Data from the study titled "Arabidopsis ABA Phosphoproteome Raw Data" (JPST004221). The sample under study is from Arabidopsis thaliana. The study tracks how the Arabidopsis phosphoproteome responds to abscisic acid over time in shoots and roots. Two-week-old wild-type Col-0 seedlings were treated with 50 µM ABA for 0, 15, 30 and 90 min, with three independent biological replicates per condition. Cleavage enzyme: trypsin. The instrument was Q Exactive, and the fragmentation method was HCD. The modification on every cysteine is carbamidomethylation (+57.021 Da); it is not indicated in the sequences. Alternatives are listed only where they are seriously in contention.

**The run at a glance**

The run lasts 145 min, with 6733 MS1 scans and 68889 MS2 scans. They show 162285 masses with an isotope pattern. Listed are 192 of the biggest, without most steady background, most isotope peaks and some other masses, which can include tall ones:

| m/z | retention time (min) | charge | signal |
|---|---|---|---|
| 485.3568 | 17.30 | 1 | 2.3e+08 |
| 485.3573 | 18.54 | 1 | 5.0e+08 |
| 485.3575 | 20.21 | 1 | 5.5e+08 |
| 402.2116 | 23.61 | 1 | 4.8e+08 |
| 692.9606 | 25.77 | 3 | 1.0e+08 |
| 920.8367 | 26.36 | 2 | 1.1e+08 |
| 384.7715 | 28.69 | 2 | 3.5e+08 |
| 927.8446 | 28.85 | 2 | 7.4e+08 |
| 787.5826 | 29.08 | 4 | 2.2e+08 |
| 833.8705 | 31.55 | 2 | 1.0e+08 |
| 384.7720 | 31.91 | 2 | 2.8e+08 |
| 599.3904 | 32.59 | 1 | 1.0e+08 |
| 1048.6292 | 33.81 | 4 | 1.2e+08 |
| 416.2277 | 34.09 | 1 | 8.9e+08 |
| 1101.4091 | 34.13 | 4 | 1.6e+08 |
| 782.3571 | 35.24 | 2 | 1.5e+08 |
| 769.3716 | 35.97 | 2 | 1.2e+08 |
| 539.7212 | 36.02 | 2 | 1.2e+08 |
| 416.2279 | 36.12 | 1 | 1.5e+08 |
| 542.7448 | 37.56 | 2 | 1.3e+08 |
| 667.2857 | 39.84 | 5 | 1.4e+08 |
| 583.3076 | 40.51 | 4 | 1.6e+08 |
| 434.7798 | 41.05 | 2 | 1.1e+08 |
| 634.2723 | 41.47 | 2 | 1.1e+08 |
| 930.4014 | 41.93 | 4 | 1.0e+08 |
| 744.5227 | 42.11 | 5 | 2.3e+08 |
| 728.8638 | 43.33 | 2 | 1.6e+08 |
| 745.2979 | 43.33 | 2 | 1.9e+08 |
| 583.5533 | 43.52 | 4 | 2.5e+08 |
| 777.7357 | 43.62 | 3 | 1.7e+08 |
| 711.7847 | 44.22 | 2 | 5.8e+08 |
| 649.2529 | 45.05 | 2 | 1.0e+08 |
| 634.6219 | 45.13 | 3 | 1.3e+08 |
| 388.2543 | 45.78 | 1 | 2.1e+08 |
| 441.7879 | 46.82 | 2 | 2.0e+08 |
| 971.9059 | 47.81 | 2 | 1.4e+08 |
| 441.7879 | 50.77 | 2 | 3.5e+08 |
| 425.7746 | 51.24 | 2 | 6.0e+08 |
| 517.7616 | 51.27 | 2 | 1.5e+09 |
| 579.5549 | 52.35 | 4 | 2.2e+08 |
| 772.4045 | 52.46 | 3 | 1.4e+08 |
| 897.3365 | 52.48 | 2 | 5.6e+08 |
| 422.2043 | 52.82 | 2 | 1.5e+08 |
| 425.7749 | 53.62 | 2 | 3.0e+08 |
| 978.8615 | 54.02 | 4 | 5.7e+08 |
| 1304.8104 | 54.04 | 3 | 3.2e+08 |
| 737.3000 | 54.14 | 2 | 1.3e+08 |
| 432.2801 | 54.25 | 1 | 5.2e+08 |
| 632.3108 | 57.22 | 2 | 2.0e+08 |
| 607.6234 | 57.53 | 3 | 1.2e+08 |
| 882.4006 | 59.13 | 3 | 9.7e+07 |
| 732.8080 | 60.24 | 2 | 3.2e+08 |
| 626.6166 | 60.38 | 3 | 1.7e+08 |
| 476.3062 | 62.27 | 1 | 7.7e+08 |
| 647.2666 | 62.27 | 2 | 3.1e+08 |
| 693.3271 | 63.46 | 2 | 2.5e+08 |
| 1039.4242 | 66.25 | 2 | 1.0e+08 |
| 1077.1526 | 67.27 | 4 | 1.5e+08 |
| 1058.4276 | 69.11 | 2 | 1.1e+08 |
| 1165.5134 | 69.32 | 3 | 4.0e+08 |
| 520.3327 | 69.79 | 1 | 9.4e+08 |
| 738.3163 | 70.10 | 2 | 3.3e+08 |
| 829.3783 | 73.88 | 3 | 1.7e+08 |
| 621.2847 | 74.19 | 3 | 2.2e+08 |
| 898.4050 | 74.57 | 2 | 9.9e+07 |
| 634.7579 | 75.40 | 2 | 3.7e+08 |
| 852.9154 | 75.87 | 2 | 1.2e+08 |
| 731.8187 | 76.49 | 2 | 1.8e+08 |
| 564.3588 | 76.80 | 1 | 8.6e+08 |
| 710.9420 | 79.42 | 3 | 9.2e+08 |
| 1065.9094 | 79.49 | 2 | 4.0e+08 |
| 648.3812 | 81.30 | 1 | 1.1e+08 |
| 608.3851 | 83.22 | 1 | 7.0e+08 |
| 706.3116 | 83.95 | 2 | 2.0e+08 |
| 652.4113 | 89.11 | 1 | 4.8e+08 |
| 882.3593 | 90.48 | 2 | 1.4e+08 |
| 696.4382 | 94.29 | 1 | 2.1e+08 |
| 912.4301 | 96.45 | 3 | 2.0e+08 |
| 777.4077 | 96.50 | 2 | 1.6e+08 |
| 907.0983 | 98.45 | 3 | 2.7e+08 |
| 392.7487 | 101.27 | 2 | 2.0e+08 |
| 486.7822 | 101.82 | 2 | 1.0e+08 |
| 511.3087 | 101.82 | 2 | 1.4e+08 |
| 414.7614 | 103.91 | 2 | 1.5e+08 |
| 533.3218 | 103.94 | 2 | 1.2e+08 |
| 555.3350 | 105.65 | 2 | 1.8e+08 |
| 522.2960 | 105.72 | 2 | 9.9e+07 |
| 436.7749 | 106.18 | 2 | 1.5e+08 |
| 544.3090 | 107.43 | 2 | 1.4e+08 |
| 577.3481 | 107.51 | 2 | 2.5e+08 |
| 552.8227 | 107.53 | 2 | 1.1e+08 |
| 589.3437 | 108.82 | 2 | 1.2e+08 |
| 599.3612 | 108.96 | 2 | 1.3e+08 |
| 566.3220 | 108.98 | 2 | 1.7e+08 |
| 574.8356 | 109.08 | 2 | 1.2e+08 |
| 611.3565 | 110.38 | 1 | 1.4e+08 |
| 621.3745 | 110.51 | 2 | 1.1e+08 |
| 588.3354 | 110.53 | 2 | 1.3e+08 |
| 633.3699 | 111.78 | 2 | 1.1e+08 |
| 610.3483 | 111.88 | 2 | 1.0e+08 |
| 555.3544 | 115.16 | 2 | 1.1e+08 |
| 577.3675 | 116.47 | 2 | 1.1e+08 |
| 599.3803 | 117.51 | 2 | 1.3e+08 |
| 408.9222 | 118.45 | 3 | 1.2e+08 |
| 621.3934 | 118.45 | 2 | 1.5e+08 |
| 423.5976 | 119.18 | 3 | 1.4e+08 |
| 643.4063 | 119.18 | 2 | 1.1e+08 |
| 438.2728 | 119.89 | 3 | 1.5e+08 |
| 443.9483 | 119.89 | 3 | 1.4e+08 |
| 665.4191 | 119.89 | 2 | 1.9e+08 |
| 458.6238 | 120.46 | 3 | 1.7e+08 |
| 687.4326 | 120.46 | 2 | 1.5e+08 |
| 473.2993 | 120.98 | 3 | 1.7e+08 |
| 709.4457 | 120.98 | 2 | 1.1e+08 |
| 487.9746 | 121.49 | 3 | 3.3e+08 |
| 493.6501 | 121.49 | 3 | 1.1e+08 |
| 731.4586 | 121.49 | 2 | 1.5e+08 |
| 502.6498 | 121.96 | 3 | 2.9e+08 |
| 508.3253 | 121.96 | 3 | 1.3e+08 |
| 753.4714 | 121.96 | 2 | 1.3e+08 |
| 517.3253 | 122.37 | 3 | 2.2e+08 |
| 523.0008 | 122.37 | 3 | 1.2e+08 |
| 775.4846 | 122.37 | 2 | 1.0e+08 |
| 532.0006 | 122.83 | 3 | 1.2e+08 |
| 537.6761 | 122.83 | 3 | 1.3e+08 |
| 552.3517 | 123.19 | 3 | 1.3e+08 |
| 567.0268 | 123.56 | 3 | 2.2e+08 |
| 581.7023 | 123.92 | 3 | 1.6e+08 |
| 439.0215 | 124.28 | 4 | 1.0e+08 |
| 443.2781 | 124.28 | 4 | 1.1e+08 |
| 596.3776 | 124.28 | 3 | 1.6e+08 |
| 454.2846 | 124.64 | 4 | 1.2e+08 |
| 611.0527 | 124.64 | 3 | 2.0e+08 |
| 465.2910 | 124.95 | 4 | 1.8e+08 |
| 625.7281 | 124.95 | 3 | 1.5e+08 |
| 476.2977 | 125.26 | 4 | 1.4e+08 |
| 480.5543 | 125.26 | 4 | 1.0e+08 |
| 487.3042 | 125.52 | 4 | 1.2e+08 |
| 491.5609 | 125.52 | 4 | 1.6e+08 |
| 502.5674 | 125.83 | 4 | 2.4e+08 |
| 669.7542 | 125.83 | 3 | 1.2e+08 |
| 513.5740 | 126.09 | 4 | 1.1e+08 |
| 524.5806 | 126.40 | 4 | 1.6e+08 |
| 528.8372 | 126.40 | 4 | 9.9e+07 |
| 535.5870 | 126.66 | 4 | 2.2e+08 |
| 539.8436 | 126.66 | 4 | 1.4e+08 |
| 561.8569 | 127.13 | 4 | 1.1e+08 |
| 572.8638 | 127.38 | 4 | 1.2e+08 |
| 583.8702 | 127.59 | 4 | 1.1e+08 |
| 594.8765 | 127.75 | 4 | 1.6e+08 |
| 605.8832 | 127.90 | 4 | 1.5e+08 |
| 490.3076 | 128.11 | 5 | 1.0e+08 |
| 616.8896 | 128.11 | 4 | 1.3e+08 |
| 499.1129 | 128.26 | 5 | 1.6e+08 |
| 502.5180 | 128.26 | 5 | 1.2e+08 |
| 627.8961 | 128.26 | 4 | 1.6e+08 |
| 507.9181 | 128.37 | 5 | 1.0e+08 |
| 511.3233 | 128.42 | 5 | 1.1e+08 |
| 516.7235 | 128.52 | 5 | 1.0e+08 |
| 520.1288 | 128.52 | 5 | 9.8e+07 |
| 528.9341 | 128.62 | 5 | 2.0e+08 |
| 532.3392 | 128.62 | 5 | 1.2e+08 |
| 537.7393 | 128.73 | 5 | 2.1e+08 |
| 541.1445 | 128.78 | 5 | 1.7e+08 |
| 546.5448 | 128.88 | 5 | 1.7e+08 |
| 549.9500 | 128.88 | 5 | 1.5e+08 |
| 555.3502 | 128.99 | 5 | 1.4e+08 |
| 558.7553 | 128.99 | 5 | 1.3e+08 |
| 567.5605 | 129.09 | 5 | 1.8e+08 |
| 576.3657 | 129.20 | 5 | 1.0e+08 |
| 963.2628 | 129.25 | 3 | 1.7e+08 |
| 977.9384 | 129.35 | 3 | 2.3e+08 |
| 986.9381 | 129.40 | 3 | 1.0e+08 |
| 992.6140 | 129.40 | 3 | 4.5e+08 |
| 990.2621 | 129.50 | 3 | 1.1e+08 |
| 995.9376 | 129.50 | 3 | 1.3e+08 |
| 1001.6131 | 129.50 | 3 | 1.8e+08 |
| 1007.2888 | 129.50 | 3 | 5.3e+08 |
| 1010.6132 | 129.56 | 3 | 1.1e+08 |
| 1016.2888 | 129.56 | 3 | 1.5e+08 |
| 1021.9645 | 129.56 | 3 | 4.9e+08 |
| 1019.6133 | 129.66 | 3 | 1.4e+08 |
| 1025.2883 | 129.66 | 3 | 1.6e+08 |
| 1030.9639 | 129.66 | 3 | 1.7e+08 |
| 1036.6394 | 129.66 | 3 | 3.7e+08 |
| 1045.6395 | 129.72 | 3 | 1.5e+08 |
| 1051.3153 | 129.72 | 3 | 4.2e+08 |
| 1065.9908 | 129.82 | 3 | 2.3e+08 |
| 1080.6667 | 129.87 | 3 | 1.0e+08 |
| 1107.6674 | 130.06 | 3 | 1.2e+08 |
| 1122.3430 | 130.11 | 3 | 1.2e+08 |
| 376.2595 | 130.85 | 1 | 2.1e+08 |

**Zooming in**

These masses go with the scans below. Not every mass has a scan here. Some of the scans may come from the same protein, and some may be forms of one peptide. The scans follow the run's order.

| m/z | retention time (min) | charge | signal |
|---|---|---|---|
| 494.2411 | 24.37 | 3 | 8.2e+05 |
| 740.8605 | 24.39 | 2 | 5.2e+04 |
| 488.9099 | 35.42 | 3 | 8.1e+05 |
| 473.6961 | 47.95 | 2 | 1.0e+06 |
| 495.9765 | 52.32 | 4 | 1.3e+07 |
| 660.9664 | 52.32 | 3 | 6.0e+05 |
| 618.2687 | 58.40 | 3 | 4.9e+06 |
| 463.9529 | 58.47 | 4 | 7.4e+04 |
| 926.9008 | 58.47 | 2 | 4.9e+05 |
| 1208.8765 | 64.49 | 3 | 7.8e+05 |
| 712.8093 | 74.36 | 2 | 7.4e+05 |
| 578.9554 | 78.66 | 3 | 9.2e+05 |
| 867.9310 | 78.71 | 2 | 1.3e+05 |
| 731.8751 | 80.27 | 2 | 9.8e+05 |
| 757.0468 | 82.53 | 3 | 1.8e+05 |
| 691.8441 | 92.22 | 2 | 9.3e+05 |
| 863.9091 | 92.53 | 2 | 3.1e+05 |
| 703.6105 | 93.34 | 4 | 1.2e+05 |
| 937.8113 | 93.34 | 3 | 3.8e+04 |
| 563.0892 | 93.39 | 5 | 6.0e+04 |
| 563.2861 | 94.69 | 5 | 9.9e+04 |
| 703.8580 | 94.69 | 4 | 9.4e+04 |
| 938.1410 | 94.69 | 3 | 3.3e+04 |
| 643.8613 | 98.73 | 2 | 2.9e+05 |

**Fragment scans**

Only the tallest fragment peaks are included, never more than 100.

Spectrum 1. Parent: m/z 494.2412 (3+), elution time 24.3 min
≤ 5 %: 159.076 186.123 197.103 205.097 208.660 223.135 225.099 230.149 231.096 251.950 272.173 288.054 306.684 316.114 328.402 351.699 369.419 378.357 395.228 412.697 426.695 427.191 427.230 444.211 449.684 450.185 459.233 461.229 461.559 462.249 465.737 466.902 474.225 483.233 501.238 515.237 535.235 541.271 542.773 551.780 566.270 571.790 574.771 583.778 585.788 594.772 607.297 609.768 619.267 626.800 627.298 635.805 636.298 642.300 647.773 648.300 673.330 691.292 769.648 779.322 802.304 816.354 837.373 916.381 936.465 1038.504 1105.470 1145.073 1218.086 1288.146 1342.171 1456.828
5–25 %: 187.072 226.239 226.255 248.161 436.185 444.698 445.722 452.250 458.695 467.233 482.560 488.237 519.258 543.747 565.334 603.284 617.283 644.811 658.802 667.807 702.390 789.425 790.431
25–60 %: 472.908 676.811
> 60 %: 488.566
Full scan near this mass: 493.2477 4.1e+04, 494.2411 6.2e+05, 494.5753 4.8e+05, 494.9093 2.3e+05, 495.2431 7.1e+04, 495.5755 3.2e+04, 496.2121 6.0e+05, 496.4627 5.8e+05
Assignment: KGEETM(ox)SHIGFTK - 0.99
Explained peaks:
int(GE-CO): 159.076
b2: 186.123
int(GE): 187.072
int(SH-CO): 197.103
int(GF): 205.097
int(SH): 225.099
y2-H2O: 230.149
int(ET): 231.096
y2: 248.161
int(GEE): 316.114
y6²⁺: 351.699
y3: 395.228
b4: 444.211
b8-NH3²⁺: 450.185
y4: 452.250
b8²⁺: 458.695
parent-CH4SO³⁺: 472.908
parent-H2O³⁺: 488.237
parent-NH3³⁺: 488.566
b9²⁺: 515.237
y9²⁺: 519.258
b10-NH3²⁺: 535.235
b10²⁺: 543.747
y10-CH4SO²⁺: 551.780
y5: 565.334
y10-H2O²⁺: 574.771
y10²⁺: 583.778
b11²⁺: 617.283
y12-CH4SO²⁺: 644.811
y11²⁺: 648.300
b12-H2O²⁺: 658.802
b12²⁺: 667.807
y12²⁺: 676.811
y6: 702.390
b7: 779.322
y7: 789.425
y7+i: 790.431
b8: 916.381
y8: 936.465

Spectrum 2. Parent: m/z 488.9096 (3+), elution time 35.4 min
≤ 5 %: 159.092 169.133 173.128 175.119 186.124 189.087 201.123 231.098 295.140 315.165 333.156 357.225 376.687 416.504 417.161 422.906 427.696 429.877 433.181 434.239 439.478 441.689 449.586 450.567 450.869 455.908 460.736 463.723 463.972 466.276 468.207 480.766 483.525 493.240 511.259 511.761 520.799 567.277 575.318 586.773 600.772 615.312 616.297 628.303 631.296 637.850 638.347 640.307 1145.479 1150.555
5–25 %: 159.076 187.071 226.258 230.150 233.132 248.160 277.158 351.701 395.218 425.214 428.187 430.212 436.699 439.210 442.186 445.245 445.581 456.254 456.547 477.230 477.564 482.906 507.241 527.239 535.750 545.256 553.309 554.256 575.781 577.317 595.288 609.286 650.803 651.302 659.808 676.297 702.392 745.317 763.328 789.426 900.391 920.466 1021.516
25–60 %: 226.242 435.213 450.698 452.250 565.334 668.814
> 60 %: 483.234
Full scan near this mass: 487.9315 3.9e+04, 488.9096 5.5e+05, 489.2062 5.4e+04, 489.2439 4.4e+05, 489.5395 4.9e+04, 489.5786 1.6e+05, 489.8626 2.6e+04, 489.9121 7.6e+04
Relative to scan 1, the neutral mass is about 15.99 Da lighter. The peaks in common include that scan's b2, y2, y4, y5, y6, y6²⁺ and y7. Shifted by that mass, divided by the ion's charge: scan 1's b7 to 763.328, b8 to 900.391, b8²⁺ to 450.698, b9²⁺ to 507.241, b10²⁺ to 535.750.
Assignment: KGEETMSHIGFTK - 0.99
Explained peaks:
int(GE-CO): 159.076
b2: 186.124
int(GE): 187.071
y2-H2O: 230.150
int(ET): 231.098
y2: 248.160
b3: 315.165
y6²⁺: 351.701
y7²⁺: 395.218
int(GEET): 417.161
y4-H2O: 434.239
b8-H2O²⁺: 441.689
b8-NH3²⁺: 442.186
b8²⁺: 450.698
y4: 452.250
y8²⁺: 460.736
parent-H2O³⁺: 482.906
parent-NH3³⁺: 483.234
b9²⁺: 507.241
y9²⁺: 511.259
y9²⁺+i: 511.761
b10²⁺: 535.750
b5: 545.256
y5: 565.334
y10²⁺: 575.781
b11-NH3²⁺: 600.772
b11²⁺: 609.286
y11-H2O²⁺: 631.296
y11²⁺: 640.307
b12-H2O²⁺: 650.803
b12-H2O²⁺+i: 651.302
b12²⁺: 659.808
y12²⁺: 668.814
b6: 676.297
y6: 702.392
b7-H2O: 745.317
b7: 763.328
y7: 789.426
b8: 900.391
y8: 920.466
y9: 1021.516
y10: 1150.555

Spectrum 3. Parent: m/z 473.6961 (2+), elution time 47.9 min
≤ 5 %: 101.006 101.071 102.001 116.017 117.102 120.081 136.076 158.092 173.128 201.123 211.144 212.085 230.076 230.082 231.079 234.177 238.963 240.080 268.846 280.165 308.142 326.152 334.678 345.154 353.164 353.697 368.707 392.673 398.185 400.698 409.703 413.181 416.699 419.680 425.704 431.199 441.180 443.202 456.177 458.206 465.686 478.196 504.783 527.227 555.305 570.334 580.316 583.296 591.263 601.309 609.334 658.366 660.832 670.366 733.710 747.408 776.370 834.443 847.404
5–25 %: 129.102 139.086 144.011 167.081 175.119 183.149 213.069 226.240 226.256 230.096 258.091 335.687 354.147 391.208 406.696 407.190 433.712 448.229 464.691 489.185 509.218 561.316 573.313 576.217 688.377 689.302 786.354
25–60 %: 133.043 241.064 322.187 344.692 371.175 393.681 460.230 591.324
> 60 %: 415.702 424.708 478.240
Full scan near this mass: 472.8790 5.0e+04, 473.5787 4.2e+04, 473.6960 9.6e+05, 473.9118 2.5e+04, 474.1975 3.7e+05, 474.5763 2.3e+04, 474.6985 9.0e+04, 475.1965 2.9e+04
Assignment: CPLSS(ph)FR - 0.99
Explained peaks:
immonium F: 120.081
a1: 133.043
y1-NH3: 158.092
int(LS-CO): 173.128
y1: 175.119
int(PL-CO): 183.149
int(LS): 201.123
int(PL): 211.144
a2: 230.096
b2-H2O: 240.080
b2: 258.091
y2: 322.187
y6-H3PO4²⁺: 344.692
y5²⁺: 345.154
b3-H2O: 353.164
b3: 371.175
y3-H3PO4: 391.208
y6²⁺: 393.681
parent-H3PO4²⁺: 424.708
b4: 458.206
parent-H2O²⁺: 464.691
y4-H3PO4: 478.240
y3: 489.185
b5-H3PO4: 527.227
y4: 576.217
y5-H3PO4: 591.324
y6-H3PO4: 688.377
y5: 689.302
y6: 786.354

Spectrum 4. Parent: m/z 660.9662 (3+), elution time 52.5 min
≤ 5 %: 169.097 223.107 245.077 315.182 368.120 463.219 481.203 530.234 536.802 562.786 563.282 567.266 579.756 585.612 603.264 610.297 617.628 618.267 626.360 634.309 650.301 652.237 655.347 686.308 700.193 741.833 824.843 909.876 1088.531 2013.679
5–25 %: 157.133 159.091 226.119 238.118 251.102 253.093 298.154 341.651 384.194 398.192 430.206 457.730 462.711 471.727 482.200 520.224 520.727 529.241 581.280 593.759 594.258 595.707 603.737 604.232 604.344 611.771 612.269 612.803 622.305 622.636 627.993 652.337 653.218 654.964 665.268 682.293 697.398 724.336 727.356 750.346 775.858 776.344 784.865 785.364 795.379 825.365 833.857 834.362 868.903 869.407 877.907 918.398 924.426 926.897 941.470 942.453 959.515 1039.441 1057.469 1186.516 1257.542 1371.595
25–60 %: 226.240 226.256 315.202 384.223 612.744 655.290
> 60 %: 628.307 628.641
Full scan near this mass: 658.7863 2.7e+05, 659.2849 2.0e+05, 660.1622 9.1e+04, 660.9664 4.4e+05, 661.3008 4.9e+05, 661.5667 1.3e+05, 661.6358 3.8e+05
Assignment: KWDHDLFDEANKS(ph)PAK - 0.99
Explained peaks:
immonium W: 159.091
int(PA): 169.097
int(DE): 245.077
int(DH): 253.093
b2-NH3: 298.154
b2: 315.182
y3: 315.202
b5²⁺: 341.651
int(DHD): 368.120
y4-H3PO4: 384.223
b6²⁺: 398.192
b3: 430.206
y8²⁺: 462.711
b7-NH3²⁺: 463.219
b7²⁺: 471.727
int(DHDL): 481.203
y4: 482.200
y9²⁺: 520.224
b8-NH3²⁺: 520.727
b8²⁺: 529.241
b4: 567.266
b9²⁺: 593.759
b9²⁺+i: 594.258
y5: 610.297
y15³⁺: 618.267
y6-H3PO4: 626.360
parent-H3PO4³⁺: 628.307
parent-H3PO4³⁺+i: 628.641
y11²⁺: 650.301
parent-H2O³⁺: 654.964
parent-NH3³⁺: 655.290
b5-NH3: 665.268
b5: 682.293
b11²⁺: 686.308
y7-H3PO4: 697.398
y6: 724.336
y13-H3PO4²⁺: 727.356
b12-NH3²⁺: 741.833
b12²⁺: 750.346
y13²⁺: 776.344
b13-H3PO4²⁺: 784.865
b13-H3PO4²⁺+i: 785.364
b6: 795.379
b13-H2O²⁺: 824.843
b13²⁺: 833.857
b13²⁺+i: 834.362
b15-H3PO4²⁺: 868.903
b15-H3PO4²⁺+i: 869.407
y15-H3PO4²⁺: 877.907
y15-NH3²⁺: 918.398
y8: 924.426
y15²⁺: 926.897
y9-H3PO4: 941.470
b7: 942.453
y9: 1039.441
b8: 1057.469
y10-H3PO4: 1088.531
b9: 1186.516
b10: 1257.542
b11: 1371.595

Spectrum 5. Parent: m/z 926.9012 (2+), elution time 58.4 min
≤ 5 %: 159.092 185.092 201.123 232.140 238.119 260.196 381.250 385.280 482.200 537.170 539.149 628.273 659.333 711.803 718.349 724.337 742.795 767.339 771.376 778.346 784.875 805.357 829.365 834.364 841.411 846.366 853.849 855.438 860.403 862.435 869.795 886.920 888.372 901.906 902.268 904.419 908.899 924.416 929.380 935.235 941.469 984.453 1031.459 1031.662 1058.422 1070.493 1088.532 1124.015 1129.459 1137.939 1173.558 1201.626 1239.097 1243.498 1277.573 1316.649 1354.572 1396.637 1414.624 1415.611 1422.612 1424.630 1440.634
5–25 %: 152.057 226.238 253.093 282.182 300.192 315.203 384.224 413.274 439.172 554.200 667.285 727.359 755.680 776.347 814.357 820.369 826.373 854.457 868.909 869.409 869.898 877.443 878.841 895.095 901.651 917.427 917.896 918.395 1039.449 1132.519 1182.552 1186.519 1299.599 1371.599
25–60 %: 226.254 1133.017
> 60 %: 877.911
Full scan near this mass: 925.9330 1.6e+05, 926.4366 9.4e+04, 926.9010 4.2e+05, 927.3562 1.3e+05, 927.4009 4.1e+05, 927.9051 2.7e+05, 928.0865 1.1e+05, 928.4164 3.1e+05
Relative to scan 4, this peptide measures about 128.09 Da lighter. The peaks in common include scan 4's y3, y4, y6, y8, y9 and y13²⁺. Shifted by that mass: scan 4's b4 to 439.172 (b3 here), b5 to 554.200 (b4 here), b6 to 667.285 (b5 here), b7 to 814.357 (b6 here), b8 to 929.380 (b7 here).
Assignment: WDHDLFDEANKS(ph)PAK - 0.99
Explained peaks:
immonium W: 159.092
y2-NH3: 201.123
int(DH): 253.093
y3: 315.203
y4-H3PO4: 384.224
b3: 439.172
y4: 482.200
b4: 554.200
b5: 667.285
y6: 724.337
y13-H3PO4²⁺: 727.359
y13-H2O²⁺: 767.339
y13²⁺: 776.347
y7-NH3: 778.346
y14-H3PO4²⁺: 784.875
b6: 814.357
b14²⁺: 853.849
parent-H3PO4²⁺: 877.911
parent-H2O²⁺: 917.896
parent-H2O²⁺+i: 918.395
y8: 924.416
b7: 929.380
y9-H3PO4: 941.469
y9: 1039.449
b8: 1058.422
y10-H3PO4: 1088.532
b9: 1129.459
y10: 1186.519
y11-H3PO4: 1201.626
b10: 1243.498
y11: 1299.599
y12-H3PO4: 1316.649
b11-NH3: 1354.572
b11: 1371.599
y12: 1414.624

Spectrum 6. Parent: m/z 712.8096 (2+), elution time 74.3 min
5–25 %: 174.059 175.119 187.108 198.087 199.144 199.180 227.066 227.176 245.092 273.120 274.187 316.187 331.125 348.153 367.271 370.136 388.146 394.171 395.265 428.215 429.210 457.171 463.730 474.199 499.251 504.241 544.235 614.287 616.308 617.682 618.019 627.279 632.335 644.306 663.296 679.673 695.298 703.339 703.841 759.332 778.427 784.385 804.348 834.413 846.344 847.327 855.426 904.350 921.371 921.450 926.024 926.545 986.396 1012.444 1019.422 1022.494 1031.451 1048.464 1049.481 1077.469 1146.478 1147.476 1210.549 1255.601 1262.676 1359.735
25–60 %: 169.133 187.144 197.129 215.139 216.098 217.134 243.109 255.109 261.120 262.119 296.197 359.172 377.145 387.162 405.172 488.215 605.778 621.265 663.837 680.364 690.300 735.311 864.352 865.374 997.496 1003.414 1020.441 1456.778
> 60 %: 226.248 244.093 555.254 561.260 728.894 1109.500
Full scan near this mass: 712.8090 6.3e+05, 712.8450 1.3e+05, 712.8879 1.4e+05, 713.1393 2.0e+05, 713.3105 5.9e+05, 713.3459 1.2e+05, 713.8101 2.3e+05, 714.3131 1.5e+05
Assignment: FNDPFNEGVGSQN - 0.99
Explained peaks:
y2-H2O: 243.109
y2-NH3: 244.093
b2-NH3: 245.092
int(GSQ-H2O): 255.109
y2: 261.120
b2: 262.119
int(GSQ): 273.120
y3-NH3: 331.125
y3: 348.153
int(PFN): 359.172
b3: 377.145
y4-H2O: 387.162
y4-NH3: 388.146
y4: 405.172
b4-NH3: 457.171
b4: 474.199
int(PFNE): 488.215
y5: 504.241
y6-NH3: 544.235
y6: 561.260
b5: 621.265
int(PFNEGV): 644.306
y7: 690.300
b6: 735.311
y8: 804.348
b7-H2O: 846.344
b7-NH3: 847.327
b7: 864.352
b8-NH3: 904.350
b8: 921.371
b9-NH3: 1003.414
b9: 1020.441
y10-NH3: 1031.451
y10: 1048.464
b10: 1077.469
b11-H2O: 1146.478
b11-NH3: 1147.476

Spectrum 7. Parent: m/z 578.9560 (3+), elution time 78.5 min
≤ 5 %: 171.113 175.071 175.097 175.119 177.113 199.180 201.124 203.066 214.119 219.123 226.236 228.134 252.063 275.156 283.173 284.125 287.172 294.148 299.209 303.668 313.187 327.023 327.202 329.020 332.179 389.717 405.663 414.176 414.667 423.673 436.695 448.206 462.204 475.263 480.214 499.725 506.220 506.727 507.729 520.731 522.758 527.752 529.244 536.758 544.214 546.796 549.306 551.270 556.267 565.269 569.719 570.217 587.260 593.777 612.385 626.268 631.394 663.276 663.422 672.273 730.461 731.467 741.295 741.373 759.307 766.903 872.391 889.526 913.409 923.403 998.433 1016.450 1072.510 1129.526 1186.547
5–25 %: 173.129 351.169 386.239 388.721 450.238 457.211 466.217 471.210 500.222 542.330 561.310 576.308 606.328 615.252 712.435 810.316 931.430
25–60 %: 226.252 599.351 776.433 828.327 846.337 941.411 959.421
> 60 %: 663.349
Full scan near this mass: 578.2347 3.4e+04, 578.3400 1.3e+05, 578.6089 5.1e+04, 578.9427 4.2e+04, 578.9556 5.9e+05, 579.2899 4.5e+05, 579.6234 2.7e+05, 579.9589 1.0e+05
Assignment: DSFGHAGSSILGGVVGM(ox)K - 0.99
Explained peaks:
int(LG): 171.113
int(SI-CO): 173.129
a2: 175.071
int(SI): 201.124
b2: 203.066
int(GGV): 214.119
int(LGG): 228.134
y5²⁺: 275.156
y3-CH4SO: 287.172
y2: 294.148
y6²⁺: 303.668
int(GGVV): 313.187
int(LGGV): 327.202
y7²⁺: 332.179
y3: 351.169
y4-CH4SO: 386.239
y8²⁺: 388.721
b9-H2O²⁺: 414.667
b9²⁺: 423.673
y4: 450.238
b10-H2O²⁺: 471.210
b10²⁺: 480.214
b11-H2O²⁺: 527.752
b11²⁺: 536.758
y6-CH4SO: 542.330
b5: 544.214
y5: 549.306
b12-H2O²⁺: 556.267
b12²⁺: 565.269
a6: 587.260
b13²⁺: 593.777
y7-CH4SO: 599.351
y6: 606.328
b6: 615.252
y7: 663.349
b7: 672.273
y8-CH4SO: 712.435
b8-H2O: 741.295
b8: 759.307
y16²⁺: 766.903
y8: 776.433
b9-H2O: 828.327
b9: 846.337
a10: 931.430
b10-H2O: 941.411
b10: 959.421
b11: 1072.510
b12: 1129.526
b13: 1186.547

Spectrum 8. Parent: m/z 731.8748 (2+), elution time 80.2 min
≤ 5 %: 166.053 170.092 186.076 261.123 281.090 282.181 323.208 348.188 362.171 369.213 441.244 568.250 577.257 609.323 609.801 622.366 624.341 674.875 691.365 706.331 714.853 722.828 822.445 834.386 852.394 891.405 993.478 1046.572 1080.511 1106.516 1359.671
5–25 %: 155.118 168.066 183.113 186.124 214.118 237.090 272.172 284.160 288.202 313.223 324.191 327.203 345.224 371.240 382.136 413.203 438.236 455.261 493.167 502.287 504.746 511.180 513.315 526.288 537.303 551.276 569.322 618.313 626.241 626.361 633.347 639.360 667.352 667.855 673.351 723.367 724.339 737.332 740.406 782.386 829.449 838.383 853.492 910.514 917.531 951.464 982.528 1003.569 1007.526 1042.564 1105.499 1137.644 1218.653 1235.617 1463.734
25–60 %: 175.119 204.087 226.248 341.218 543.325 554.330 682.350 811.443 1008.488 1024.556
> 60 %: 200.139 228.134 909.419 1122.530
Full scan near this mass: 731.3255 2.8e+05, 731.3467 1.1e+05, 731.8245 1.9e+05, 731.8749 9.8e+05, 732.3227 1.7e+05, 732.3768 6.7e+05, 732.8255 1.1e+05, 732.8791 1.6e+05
Assignment: NLLNVGQT(ph)PTGIR - 0.99
Explained peaks:
y1: 175.119
int(NV-CO): 186.124
a2: 200.139
int(NV): 214.118
b2: 228.134
y2: 288.202
a3: 313.223
b3-H2O: 323.208
b3-NH3: 324.191
int(LNV): 327.203
b3: 341.218
y3: 345.224
int(PTGI): 369.213
b4-NH3: 438.236
b4: 455.261
y9²⁺: 504.746
b5-NH3: 537.303
y5: 543.325
b5: 554.330
y11-H3PO4²⁺: 569.322
y11-NH3²⁺: 609.801
y11²⁺: 618.313
y6-H3PO4: 626.361
y6-H2O: 706.331
parent-NH3²⁺: 723.367
y6: 724.339
y8-H3PO4: 811.443
b8-H3PO4: 822.445
y7-H2O: 834.386
y7: 852.394
y8-H2O: 891.405
y8: 909.419
y9-H3PO4: 910.514
y9: 1008.488
y10-H3PO4: 1024.556
y10-NH3: 1105.499
y10: 1122.530
y11-H3PO4: 1137.644
y11: 1235.617

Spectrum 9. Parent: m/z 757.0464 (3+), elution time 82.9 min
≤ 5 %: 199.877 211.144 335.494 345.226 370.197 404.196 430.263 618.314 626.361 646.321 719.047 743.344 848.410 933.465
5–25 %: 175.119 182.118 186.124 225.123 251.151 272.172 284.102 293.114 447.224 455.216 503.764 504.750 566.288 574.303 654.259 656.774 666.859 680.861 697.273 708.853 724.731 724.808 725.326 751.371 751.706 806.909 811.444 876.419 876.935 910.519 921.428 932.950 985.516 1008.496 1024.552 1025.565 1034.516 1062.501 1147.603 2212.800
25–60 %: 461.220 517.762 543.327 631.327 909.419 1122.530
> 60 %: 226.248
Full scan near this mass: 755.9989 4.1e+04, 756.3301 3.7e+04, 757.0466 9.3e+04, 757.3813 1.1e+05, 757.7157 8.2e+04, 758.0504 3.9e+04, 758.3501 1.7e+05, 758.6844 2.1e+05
Compared with scan 8, the neutral mass is about 806.38 Da heavier. The peaks in common include scan 8's y1, y3, y5, y8, y9, y9²⁺, y10 and y11²⁺. Shifted by that mass: scan 8's b2 to 1034.516 (b8 here), b3 to 1147.603 (b9 here).
Assignment: HLHQQYNLLNVGQT(ph)PTGIR - 0.99
Explained peaks:
y1: 175.119
b2: 251.151
y3: 345.226
b3-H2O: 370.197
b6²⁺: 404.196
y8²⁺: 455.216
b7²⁺: 461.220
y9²⁺: 504.750
b8²⁺: 517.762
y5: 543.327
b9²⁺: 574.303
y11²⁺: 618.314
y6-H3PO4: 626.361
b10²⁺: 631.327
b11²⁺: 680.861
parent-NH3³⁺: 751.371
parent-NH3³⁺+i: 751.706
y8-H3PO4: 811.444
y8: 909.419
y9-H3PO4: 910.519
b7: 921.428
y16-NH3²⁺: 932.950
y9: 1008.496
y10-H3PO4: 1024.552
b8: 1034.516
y10: 1122.530
b9: 1147.603

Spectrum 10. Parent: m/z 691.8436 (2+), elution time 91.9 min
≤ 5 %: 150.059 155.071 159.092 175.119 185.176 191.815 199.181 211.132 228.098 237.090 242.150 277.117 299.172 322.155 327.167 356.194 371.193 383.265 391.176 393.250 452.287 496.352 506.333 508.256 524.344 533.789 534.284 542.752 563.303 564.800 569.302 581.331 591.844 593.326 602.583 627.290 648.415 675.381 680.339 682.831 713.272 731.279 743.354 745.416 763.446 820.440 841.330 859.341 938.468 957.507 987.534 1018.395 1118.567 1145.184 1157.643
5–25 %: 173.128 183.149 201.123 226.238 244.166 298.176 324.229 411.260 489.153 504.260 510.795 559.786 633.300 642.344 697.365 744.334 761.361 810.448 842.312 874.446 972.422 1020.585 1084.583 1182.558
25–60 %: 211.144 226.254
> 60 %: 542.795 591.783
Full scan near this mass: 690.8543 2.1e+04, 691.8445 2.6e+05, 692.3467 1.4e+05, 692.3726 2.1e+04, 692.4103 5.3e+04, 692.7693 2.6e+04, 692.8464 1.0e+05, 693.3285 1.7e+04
Assignment: SLPLIQEIS(ph)M(ox)R - 0.99
Explained peaks:
a2: 173.128
y1: 175.119
int(LP-CO): 183.149
b2: 201.123
int(LP): 211.144
int(IQ): 242.150
b3: 298.176
y2: 322.155
int(LPL): 324.229
int(IQE): 371.193
a4: 383.265
y3-H3PO4: 391.176
b4-H2O: 393.250
b4: 411.260
int(PLIQ): 452.287
y3: 489.153
a5: 496.352
y4-H3PO4: 504.260
b5-H2O: 506.333
b5: 524.344
y9-H3PO4²⁺: 542.795
y9-CH4SO²⁺: 559.786
int(PLIQE): 581.331
y9²⁺: 591.783
y5-H3PO4: 633.300
parent-H2O²⁺: 682.831
y5-H2O: 713.272
y5: 731.279
y6-H3PO4: 761.361
y6-H2O: 841.330
y6-NH3: 842.312
y6: 859.341
y7-H3PO4: 874.446
y7: 972.422
y8-H3PO4: 987.534
y9-H3PO4: 1084.583
y9-CH4SO: 1118.567
y9: 1182.558

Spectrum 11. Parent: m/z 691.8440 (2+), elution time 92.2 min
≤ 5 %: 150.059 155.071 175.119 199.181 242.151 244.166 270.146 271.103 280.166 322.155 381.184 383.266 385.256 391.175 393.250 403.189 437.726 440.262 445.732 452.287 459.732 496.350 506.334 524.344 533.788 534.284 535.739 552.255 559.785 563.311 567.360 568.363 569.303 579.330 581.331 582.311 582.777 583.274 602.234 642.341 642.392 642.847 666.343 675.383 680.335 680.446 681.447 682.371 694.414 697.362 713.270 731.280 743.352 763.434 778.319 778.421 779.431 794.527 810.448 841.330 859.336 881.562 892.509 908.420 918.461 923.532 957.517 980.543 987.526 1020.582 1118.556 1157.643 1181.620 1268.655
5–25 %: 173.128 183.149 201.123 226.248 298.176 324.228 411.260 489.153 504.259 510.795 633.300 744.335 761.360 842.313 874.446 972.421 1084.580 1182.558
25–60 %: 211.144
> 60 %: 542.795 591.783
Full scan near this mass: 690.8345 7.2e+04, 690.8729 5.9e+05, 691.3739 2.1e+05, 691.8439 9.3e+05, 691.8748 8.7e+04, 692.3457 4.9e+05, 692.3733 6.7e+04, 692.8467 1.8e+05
The same precursor as scan 10 and at about the same time. Shared peaks include that scan's y1, y2, y3, y5, y6, y7, y9 and y9²⁺.
Assignment: SLPLIQEIS(ph)M(ox)R - 0.99
Explained peaks:
a2: 173.128
y1: 175.119
int(LP-CO): 183.149
b2: 201.123
int(LP): 211.144
int(IQ): 242.151
b3-H2O: 280.166
b3: 298.176
y2: 322.155
int(LPL): 324.228
y6-H3PO4²⁺: 381.184
a4: 383.266
y3-H3PO4: 391.175
b4-H2O: 393.250
b4: 411.260
y7-H3PO4²⁺: 437.726
int(PLIQ): 452.287
y3: 489.153
a5: 496.350
y4-H3PO4: 504.259
b5-H2O: 506.334
b5: 524.344
y9-H3PO4²⁺: 542.795
y9-CH4SO²⁺: 559.785
int(PLIQE): 581.331
y9-H2O²⁺: 582.777
y9-NH3²⁺: 583.274
y9²⁺: 591.783
y4: 602.234
y5-H3PO4: 633.300
parent-H3PO4²⁺: 642.847
int(PLIQEI): 694.414
y5-H2O: 713.270
y5: 731.280
y6-H3PO4: 761.360
b7-H2O: 763.434
y6-H2O: 841.330
y6-NH3: 842.313
y6: 859.336
y7-H3PO4: 874.446
y7-CH4SO: 908.420
y7: 972.421
y8-H3PO4: 987.526
y9-H3PO4: 1084.580
y9-CH4SO: 1118.556
y9: 1182.558

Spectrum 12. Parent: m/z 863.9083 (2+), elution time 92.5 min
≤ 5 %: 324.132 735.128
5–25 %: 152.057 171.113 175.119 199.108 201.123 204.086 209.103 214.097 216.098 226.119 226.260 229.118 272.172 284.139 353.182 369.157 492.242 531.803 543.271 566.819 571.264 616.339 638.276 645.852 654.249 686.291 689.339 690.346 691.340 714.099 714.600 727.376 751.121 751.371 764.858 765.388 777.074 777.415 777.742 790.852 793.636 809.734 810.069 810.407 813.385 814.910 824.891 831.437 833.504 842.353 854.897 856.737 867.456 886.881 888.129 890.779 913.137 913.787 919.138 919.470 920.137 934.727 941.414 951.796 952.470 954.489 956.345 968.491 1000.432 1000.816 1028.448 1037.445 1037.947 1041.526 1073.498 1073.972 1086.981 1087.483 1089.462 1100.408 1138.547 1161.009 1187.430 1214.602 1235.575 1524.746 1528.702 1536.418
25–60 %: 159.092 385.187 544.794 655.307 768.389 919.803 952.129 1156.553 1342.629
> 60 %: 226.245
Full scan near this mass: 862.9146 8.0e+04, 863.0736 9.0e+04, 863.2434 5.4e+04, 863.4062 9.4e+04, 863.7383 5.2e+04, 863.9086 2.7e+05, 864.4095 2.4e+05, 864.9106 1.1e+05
Assignment: TPWWDSSVIYGSNSK - 0.99
Explained peaks:
immonium W: 159.092
a2: 171.113
b2: 199.108
b3: 385.187
y5: 492.242
a4: 543.271
b4: 571.264
y6-NH3: 638.276
y6: 655.307
b5: 686.291
y13²⁺: 764.858
y7: 768.389
y14²⁺: 813.385
b7-H2O: 842.353
parent-H2O²⁺: 854.897
y8: 867.456
b8-H2O: 941.414
y9: 954.489
y10: 1041.526
y11-H2O: 1138.547
y11: 1156.553
b10: 1235.575
y12: 1342.629
y13: 1528.702

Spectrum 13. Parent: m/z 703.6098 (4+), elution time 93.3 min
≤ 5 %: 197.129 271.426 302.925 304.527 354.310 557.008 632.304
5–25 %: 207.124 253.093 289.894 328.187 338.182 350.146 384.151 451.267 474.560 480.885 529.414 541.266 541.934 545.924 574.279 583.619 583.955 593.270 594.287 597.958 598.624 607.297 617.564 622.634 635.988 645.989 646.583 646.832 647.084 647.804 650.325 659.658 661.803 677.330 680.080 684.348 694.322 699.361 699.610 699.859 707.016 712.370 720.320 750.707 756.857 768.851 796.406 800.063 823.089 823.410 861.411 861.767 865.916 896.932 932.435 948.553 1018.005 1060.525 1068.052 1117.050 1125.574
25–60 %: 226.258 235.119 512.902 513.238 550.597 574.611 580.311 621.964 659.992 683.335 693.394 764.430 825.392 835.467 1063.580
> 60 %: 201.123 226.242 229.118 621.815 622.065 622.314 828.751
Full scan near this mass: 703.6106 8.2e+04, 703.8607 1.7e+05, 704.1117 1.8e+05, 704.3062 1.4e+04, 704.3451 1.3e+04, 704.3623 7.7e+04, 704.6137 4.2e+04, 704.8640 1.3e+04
Assignment: DIVPHDPNGQARPDHVDLAALEIYR - 0.99
Explained peaks:
int(VP): 197.129
a2: 201.123
int(PH-CO): 207.124
b2: 229.118
int(PH): 235.119
int(HD): 253.093
b3: 328.187
y2: 338.182
int(PHD): 350.146
int(DPNG): 384.151
y3: 451.267
b15³⁺: 550.597
y4: 580.311
b16³⁺: 583.619
b16³⁺+i: 583.955
y22⁴⁺: 621.815
b17³⁺: 621.964
y22⁴⁺+i: 622.065
y22⁴⁺+2i: 622.314
y23⁴⁺: 646.583
b18³⁺: 659.658
b18³⁺+i: 659.992
b6: 677.330
b19³⁺: 683.335
y5: 693.394
b20³⁺: 707.016
y19³⁺: 712.370
y20³⁺: 750.707
b14²⁺: 756.857
y6: 764.430
y21³⁺: 796.406
b15²⁺: 825.392
y22³⁺: 828.751
y7: 835.467
y23³⁺: 861.767
b16-H2O²⁺: 865.916
b17²⁺: 932.435
y8: 948.553
y9: 1063.580
y19²⁺: 1068.052
y20-NH3²⁺: 1117.050
y20²⁺: 1125.574

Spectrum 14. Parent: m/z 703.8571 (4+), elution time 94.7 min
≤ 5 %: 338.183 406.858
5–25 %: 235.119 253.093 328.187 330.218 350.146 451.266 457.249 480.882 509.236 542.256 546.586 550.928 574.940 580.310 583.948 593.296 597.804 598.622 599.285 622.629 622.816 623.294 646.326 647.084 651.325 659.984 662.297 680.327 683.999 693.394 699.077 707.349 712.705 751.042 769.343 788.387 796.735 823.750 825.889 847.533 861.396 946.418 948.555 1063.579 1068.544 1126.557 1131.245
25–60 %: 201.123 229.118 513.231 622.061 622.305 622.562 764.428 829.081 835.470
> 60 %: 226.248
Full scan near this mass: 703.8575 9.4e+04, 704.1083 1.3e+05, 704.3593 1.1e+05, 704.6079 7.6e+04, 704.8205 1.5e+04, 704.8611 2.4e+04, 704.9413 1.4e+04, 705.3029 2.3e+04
Against scan 13, the neutral mass is about 0.99 Da heavier. Recurring here: scan 13's y2, y3, y4, y5, y6, y7, y8 and y9. Shifted by that mass, divided by the ion's charge: scan 13's b15²⁺ to 825.889, b15³⁺ to 550.928, b16³⁺ to 583.948, b18³⁺ to 659.984, b20³⁺ to 707.349.
Assignment: DIVPHDPN(deam)GQARPDHVDLAALEIYR - 0.90
Explained peaks:
a2: 201.123
b2: 229.118
int(PH): 235.119
int(HD): 253.093
b3: 328.187
y2: 338.183
int(PHD): 350.146
y3: 451.266
b15³⁺: 550.928
y4: 580.310
b16³⁺: 583.948
y22⁴⁺: 622.061
b12²⁺: 651.325
b18³⁺: 659.984
y5: 693.394
b20³⁺: 707.349
y19³⁺: 712.705
y20³⁺: 751.042
y6: 764.428
y21³⁺: 796.735
b15²⁺: 825.889
y22³⁺: 829.081
y7: 835.470
b9: 946.418
y8: 948.555
y9: 1063.579
y19²⁺: 1068.544

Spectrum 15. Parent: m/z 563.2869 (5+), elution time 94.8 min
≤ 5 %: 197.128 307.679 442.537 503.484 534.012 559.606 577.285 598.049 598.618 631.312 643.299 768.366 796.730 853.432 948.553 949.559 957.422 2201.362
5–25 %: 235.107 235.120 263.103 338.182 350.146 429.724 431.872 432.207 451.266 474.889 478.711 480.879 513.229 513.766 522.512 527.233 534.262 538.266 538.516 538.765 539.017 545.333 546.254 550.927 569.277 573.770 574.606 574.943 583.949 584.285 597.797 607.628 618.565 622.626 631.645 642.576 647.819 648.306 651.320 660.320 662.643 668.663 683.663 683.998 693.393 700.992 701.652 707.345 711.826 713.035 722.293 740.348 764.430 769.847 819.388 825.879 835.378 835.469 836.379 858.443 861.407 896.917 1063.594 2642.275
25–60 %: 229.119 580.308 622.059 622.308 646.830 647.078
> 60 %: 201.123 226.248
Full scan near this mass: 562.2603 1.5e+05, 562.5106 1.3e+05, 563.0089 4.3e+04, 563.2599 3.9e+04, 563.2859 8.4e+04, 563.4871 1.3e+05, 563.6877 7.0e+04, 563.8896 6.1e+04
The same neutral mass as scan 14, at another charge and at about the same time. Recurring here: scan 14's y2, y3, y4, y5, y6, y7, y8 and y21³⁺.
Assignment: DIVPHDPN(deam)GQARPDHVDLAALEIYR - 0.85
Explained peaks:
a2: 201.123
b2: 229.119
y2: 338.182
int(PHD): 350.146
y3: 451.266
b15³⁺: 550.927
y4: 580.308
b16³⁺: 583.949
b16³⁺+i: 584.285
b12²⁺: 651.320
b19³⁺: 683.663
b19³⁺+i: 683.998
y5: 693.393
b20³⁺: 707.345
y6: 764.430
y21³⁺: 796.730
b15²⁺: 825.879
y7: 835.469
y8: 948.553
y8+i: 949.559

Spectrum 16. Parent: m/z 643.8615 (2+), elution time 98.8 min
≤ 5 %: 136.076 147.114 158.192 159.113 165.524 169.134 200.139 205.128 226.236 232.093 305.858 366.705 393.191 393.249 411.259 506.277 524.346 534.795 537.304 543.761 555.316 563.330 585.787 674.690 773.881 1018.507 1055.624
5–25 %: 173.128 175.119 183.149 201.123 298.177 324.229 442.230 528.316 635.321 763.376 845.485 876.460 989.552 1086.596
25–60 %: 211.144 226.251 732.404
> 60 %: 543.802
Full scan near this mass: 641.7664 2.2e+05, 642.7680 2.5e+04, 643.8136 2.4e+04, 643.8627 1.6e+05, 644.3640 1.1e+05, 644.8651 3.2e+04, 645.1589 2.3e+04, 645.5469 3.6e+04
Against scan 10, the neutral mass is about 95.96 Da lighter. The peaks in common include that scan's b2, b3, b4, b5 and y1. Moved by the same mass: that scan's y3 to 393.191, y5 to 635.321, y6 to 763.376, y7 to 876.460, y9 to 1086.596.
Assignment: SLPLIQEISMR - 0.99
Explained peaks:
a2: 173.128
y1: 175.119
int(LP-CO): 183.149
b2: 201.123
int(LP): 211.144
b3: 298.177
int(LPL): 324.229
y3: 393.191
b4-H2O: 393.249
b4: 411.259
y4: 506.277
b5: 524.346
y9-H2O²⁺: 534.795
y9²⁺: 543.802
y5: 635.321
y6: 763.376
y7: 876.460
y8: 989.552
y9: 1086.596

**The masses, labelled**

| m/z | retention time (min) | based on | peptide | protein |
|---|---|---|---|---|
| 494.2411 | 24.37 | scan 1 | KGEETM(ox)SHIGFTK | DOX1 |
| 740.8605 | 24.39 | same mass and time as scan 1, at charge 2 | KGEETM(ox)SHIGFTK | DOX1 |
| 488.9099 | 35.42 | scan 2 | KGEETMSHIGFTK | DOX1 |
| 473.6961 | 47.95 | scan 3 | CPLSS(ph)FR | DOX1 |
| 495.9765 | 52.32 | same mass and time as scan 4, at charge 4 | KWDHDLFDEANKS(ph)PAK | At3g19650 (Q9LJN1) |
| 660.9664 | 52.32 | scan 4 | KWDHDLFDEANKS(ph)PAK | At3g19650 (Q9LJN1) |
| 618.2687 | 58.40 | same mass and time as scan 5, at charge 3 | WDHDLFDEANKS(ph)PAK | At3g19650 (Q9LJN1) |
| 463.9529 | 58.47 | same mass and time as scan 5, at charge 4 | WDHDLFDEANKS(ph)PAK | At3g19650 (Q9LJN1) |
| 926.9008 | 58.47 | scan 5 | WDHDLFDEANKS(ph)PAK | At3g19650 (Q9LJN1) |
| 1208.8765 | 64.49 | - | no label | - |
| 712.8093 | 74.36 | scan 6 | FNDPFNEGVGSQN | DOX1 |
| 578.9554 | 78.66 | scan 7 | DSFGHAGSSILGGVVGM(ox)K | DOX1 |
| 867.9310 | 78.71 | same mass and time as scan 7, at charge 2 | DSFGHAGSSILGGVVGM(ox)K | DOX1 |
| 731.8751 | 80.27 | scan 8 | NLLNVGQT(ph)PTGIR | DOX1 |
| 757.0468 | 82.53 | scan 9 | HLHQQYNLLNVGQT(ph)PTGIR | DOX1 |
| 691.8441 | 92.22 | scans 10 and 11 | SLPLIQEIS(ph)M(ox)R | DOX1 |
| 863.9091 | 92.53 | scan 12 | TPWWDSSVIYGSNSK | DOX1 |
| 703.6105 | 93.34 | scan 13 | DIVPHDPNGQARPDHVDLAALEIYR | DOX1 |
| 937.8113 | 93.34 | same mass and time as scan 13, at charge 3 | DIVPHDPNGQARPDHVDLAALEIYR | DOX1 |
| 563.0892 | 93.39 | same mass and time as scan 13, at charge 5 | DIVPHDPNGQARPDHVDLAALEIYR | DOX1 |
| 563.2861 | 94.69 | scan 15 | DIVPHDPN(deam)GQARPDHVDLAALEIYR | DOX1 |
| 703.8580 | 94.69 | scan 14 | DIVPHDPN(deam)GQARPDHVDLAALEIYR | DOX1 |
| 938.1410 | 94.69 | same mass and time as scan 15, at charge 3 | DIVPHDPN(deam)GQARPDHVDLAALEIYR | DOX1 |
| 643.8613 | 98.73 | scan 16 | SLPLIQEISMR | DOX1 |

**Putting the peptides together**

- Scans 1, 2, 3, 6, 7, 8, 9, 10, 11, 12, 13, 14, 15 and 16: 9 peptides of Alpha-dioxygenase 1 (DOX1, Q9SGH6). These scans cover residues 64-82, 97-109, 187-193, 216-230, 350-367, 410-420, 426-438 and 462-486 of its 639 residues.
- Scans 4 and 5: 2 peptides of At3g19650 (At3g19650, Q9LJN1). These scans cover residues 271-286 of its 302 residues.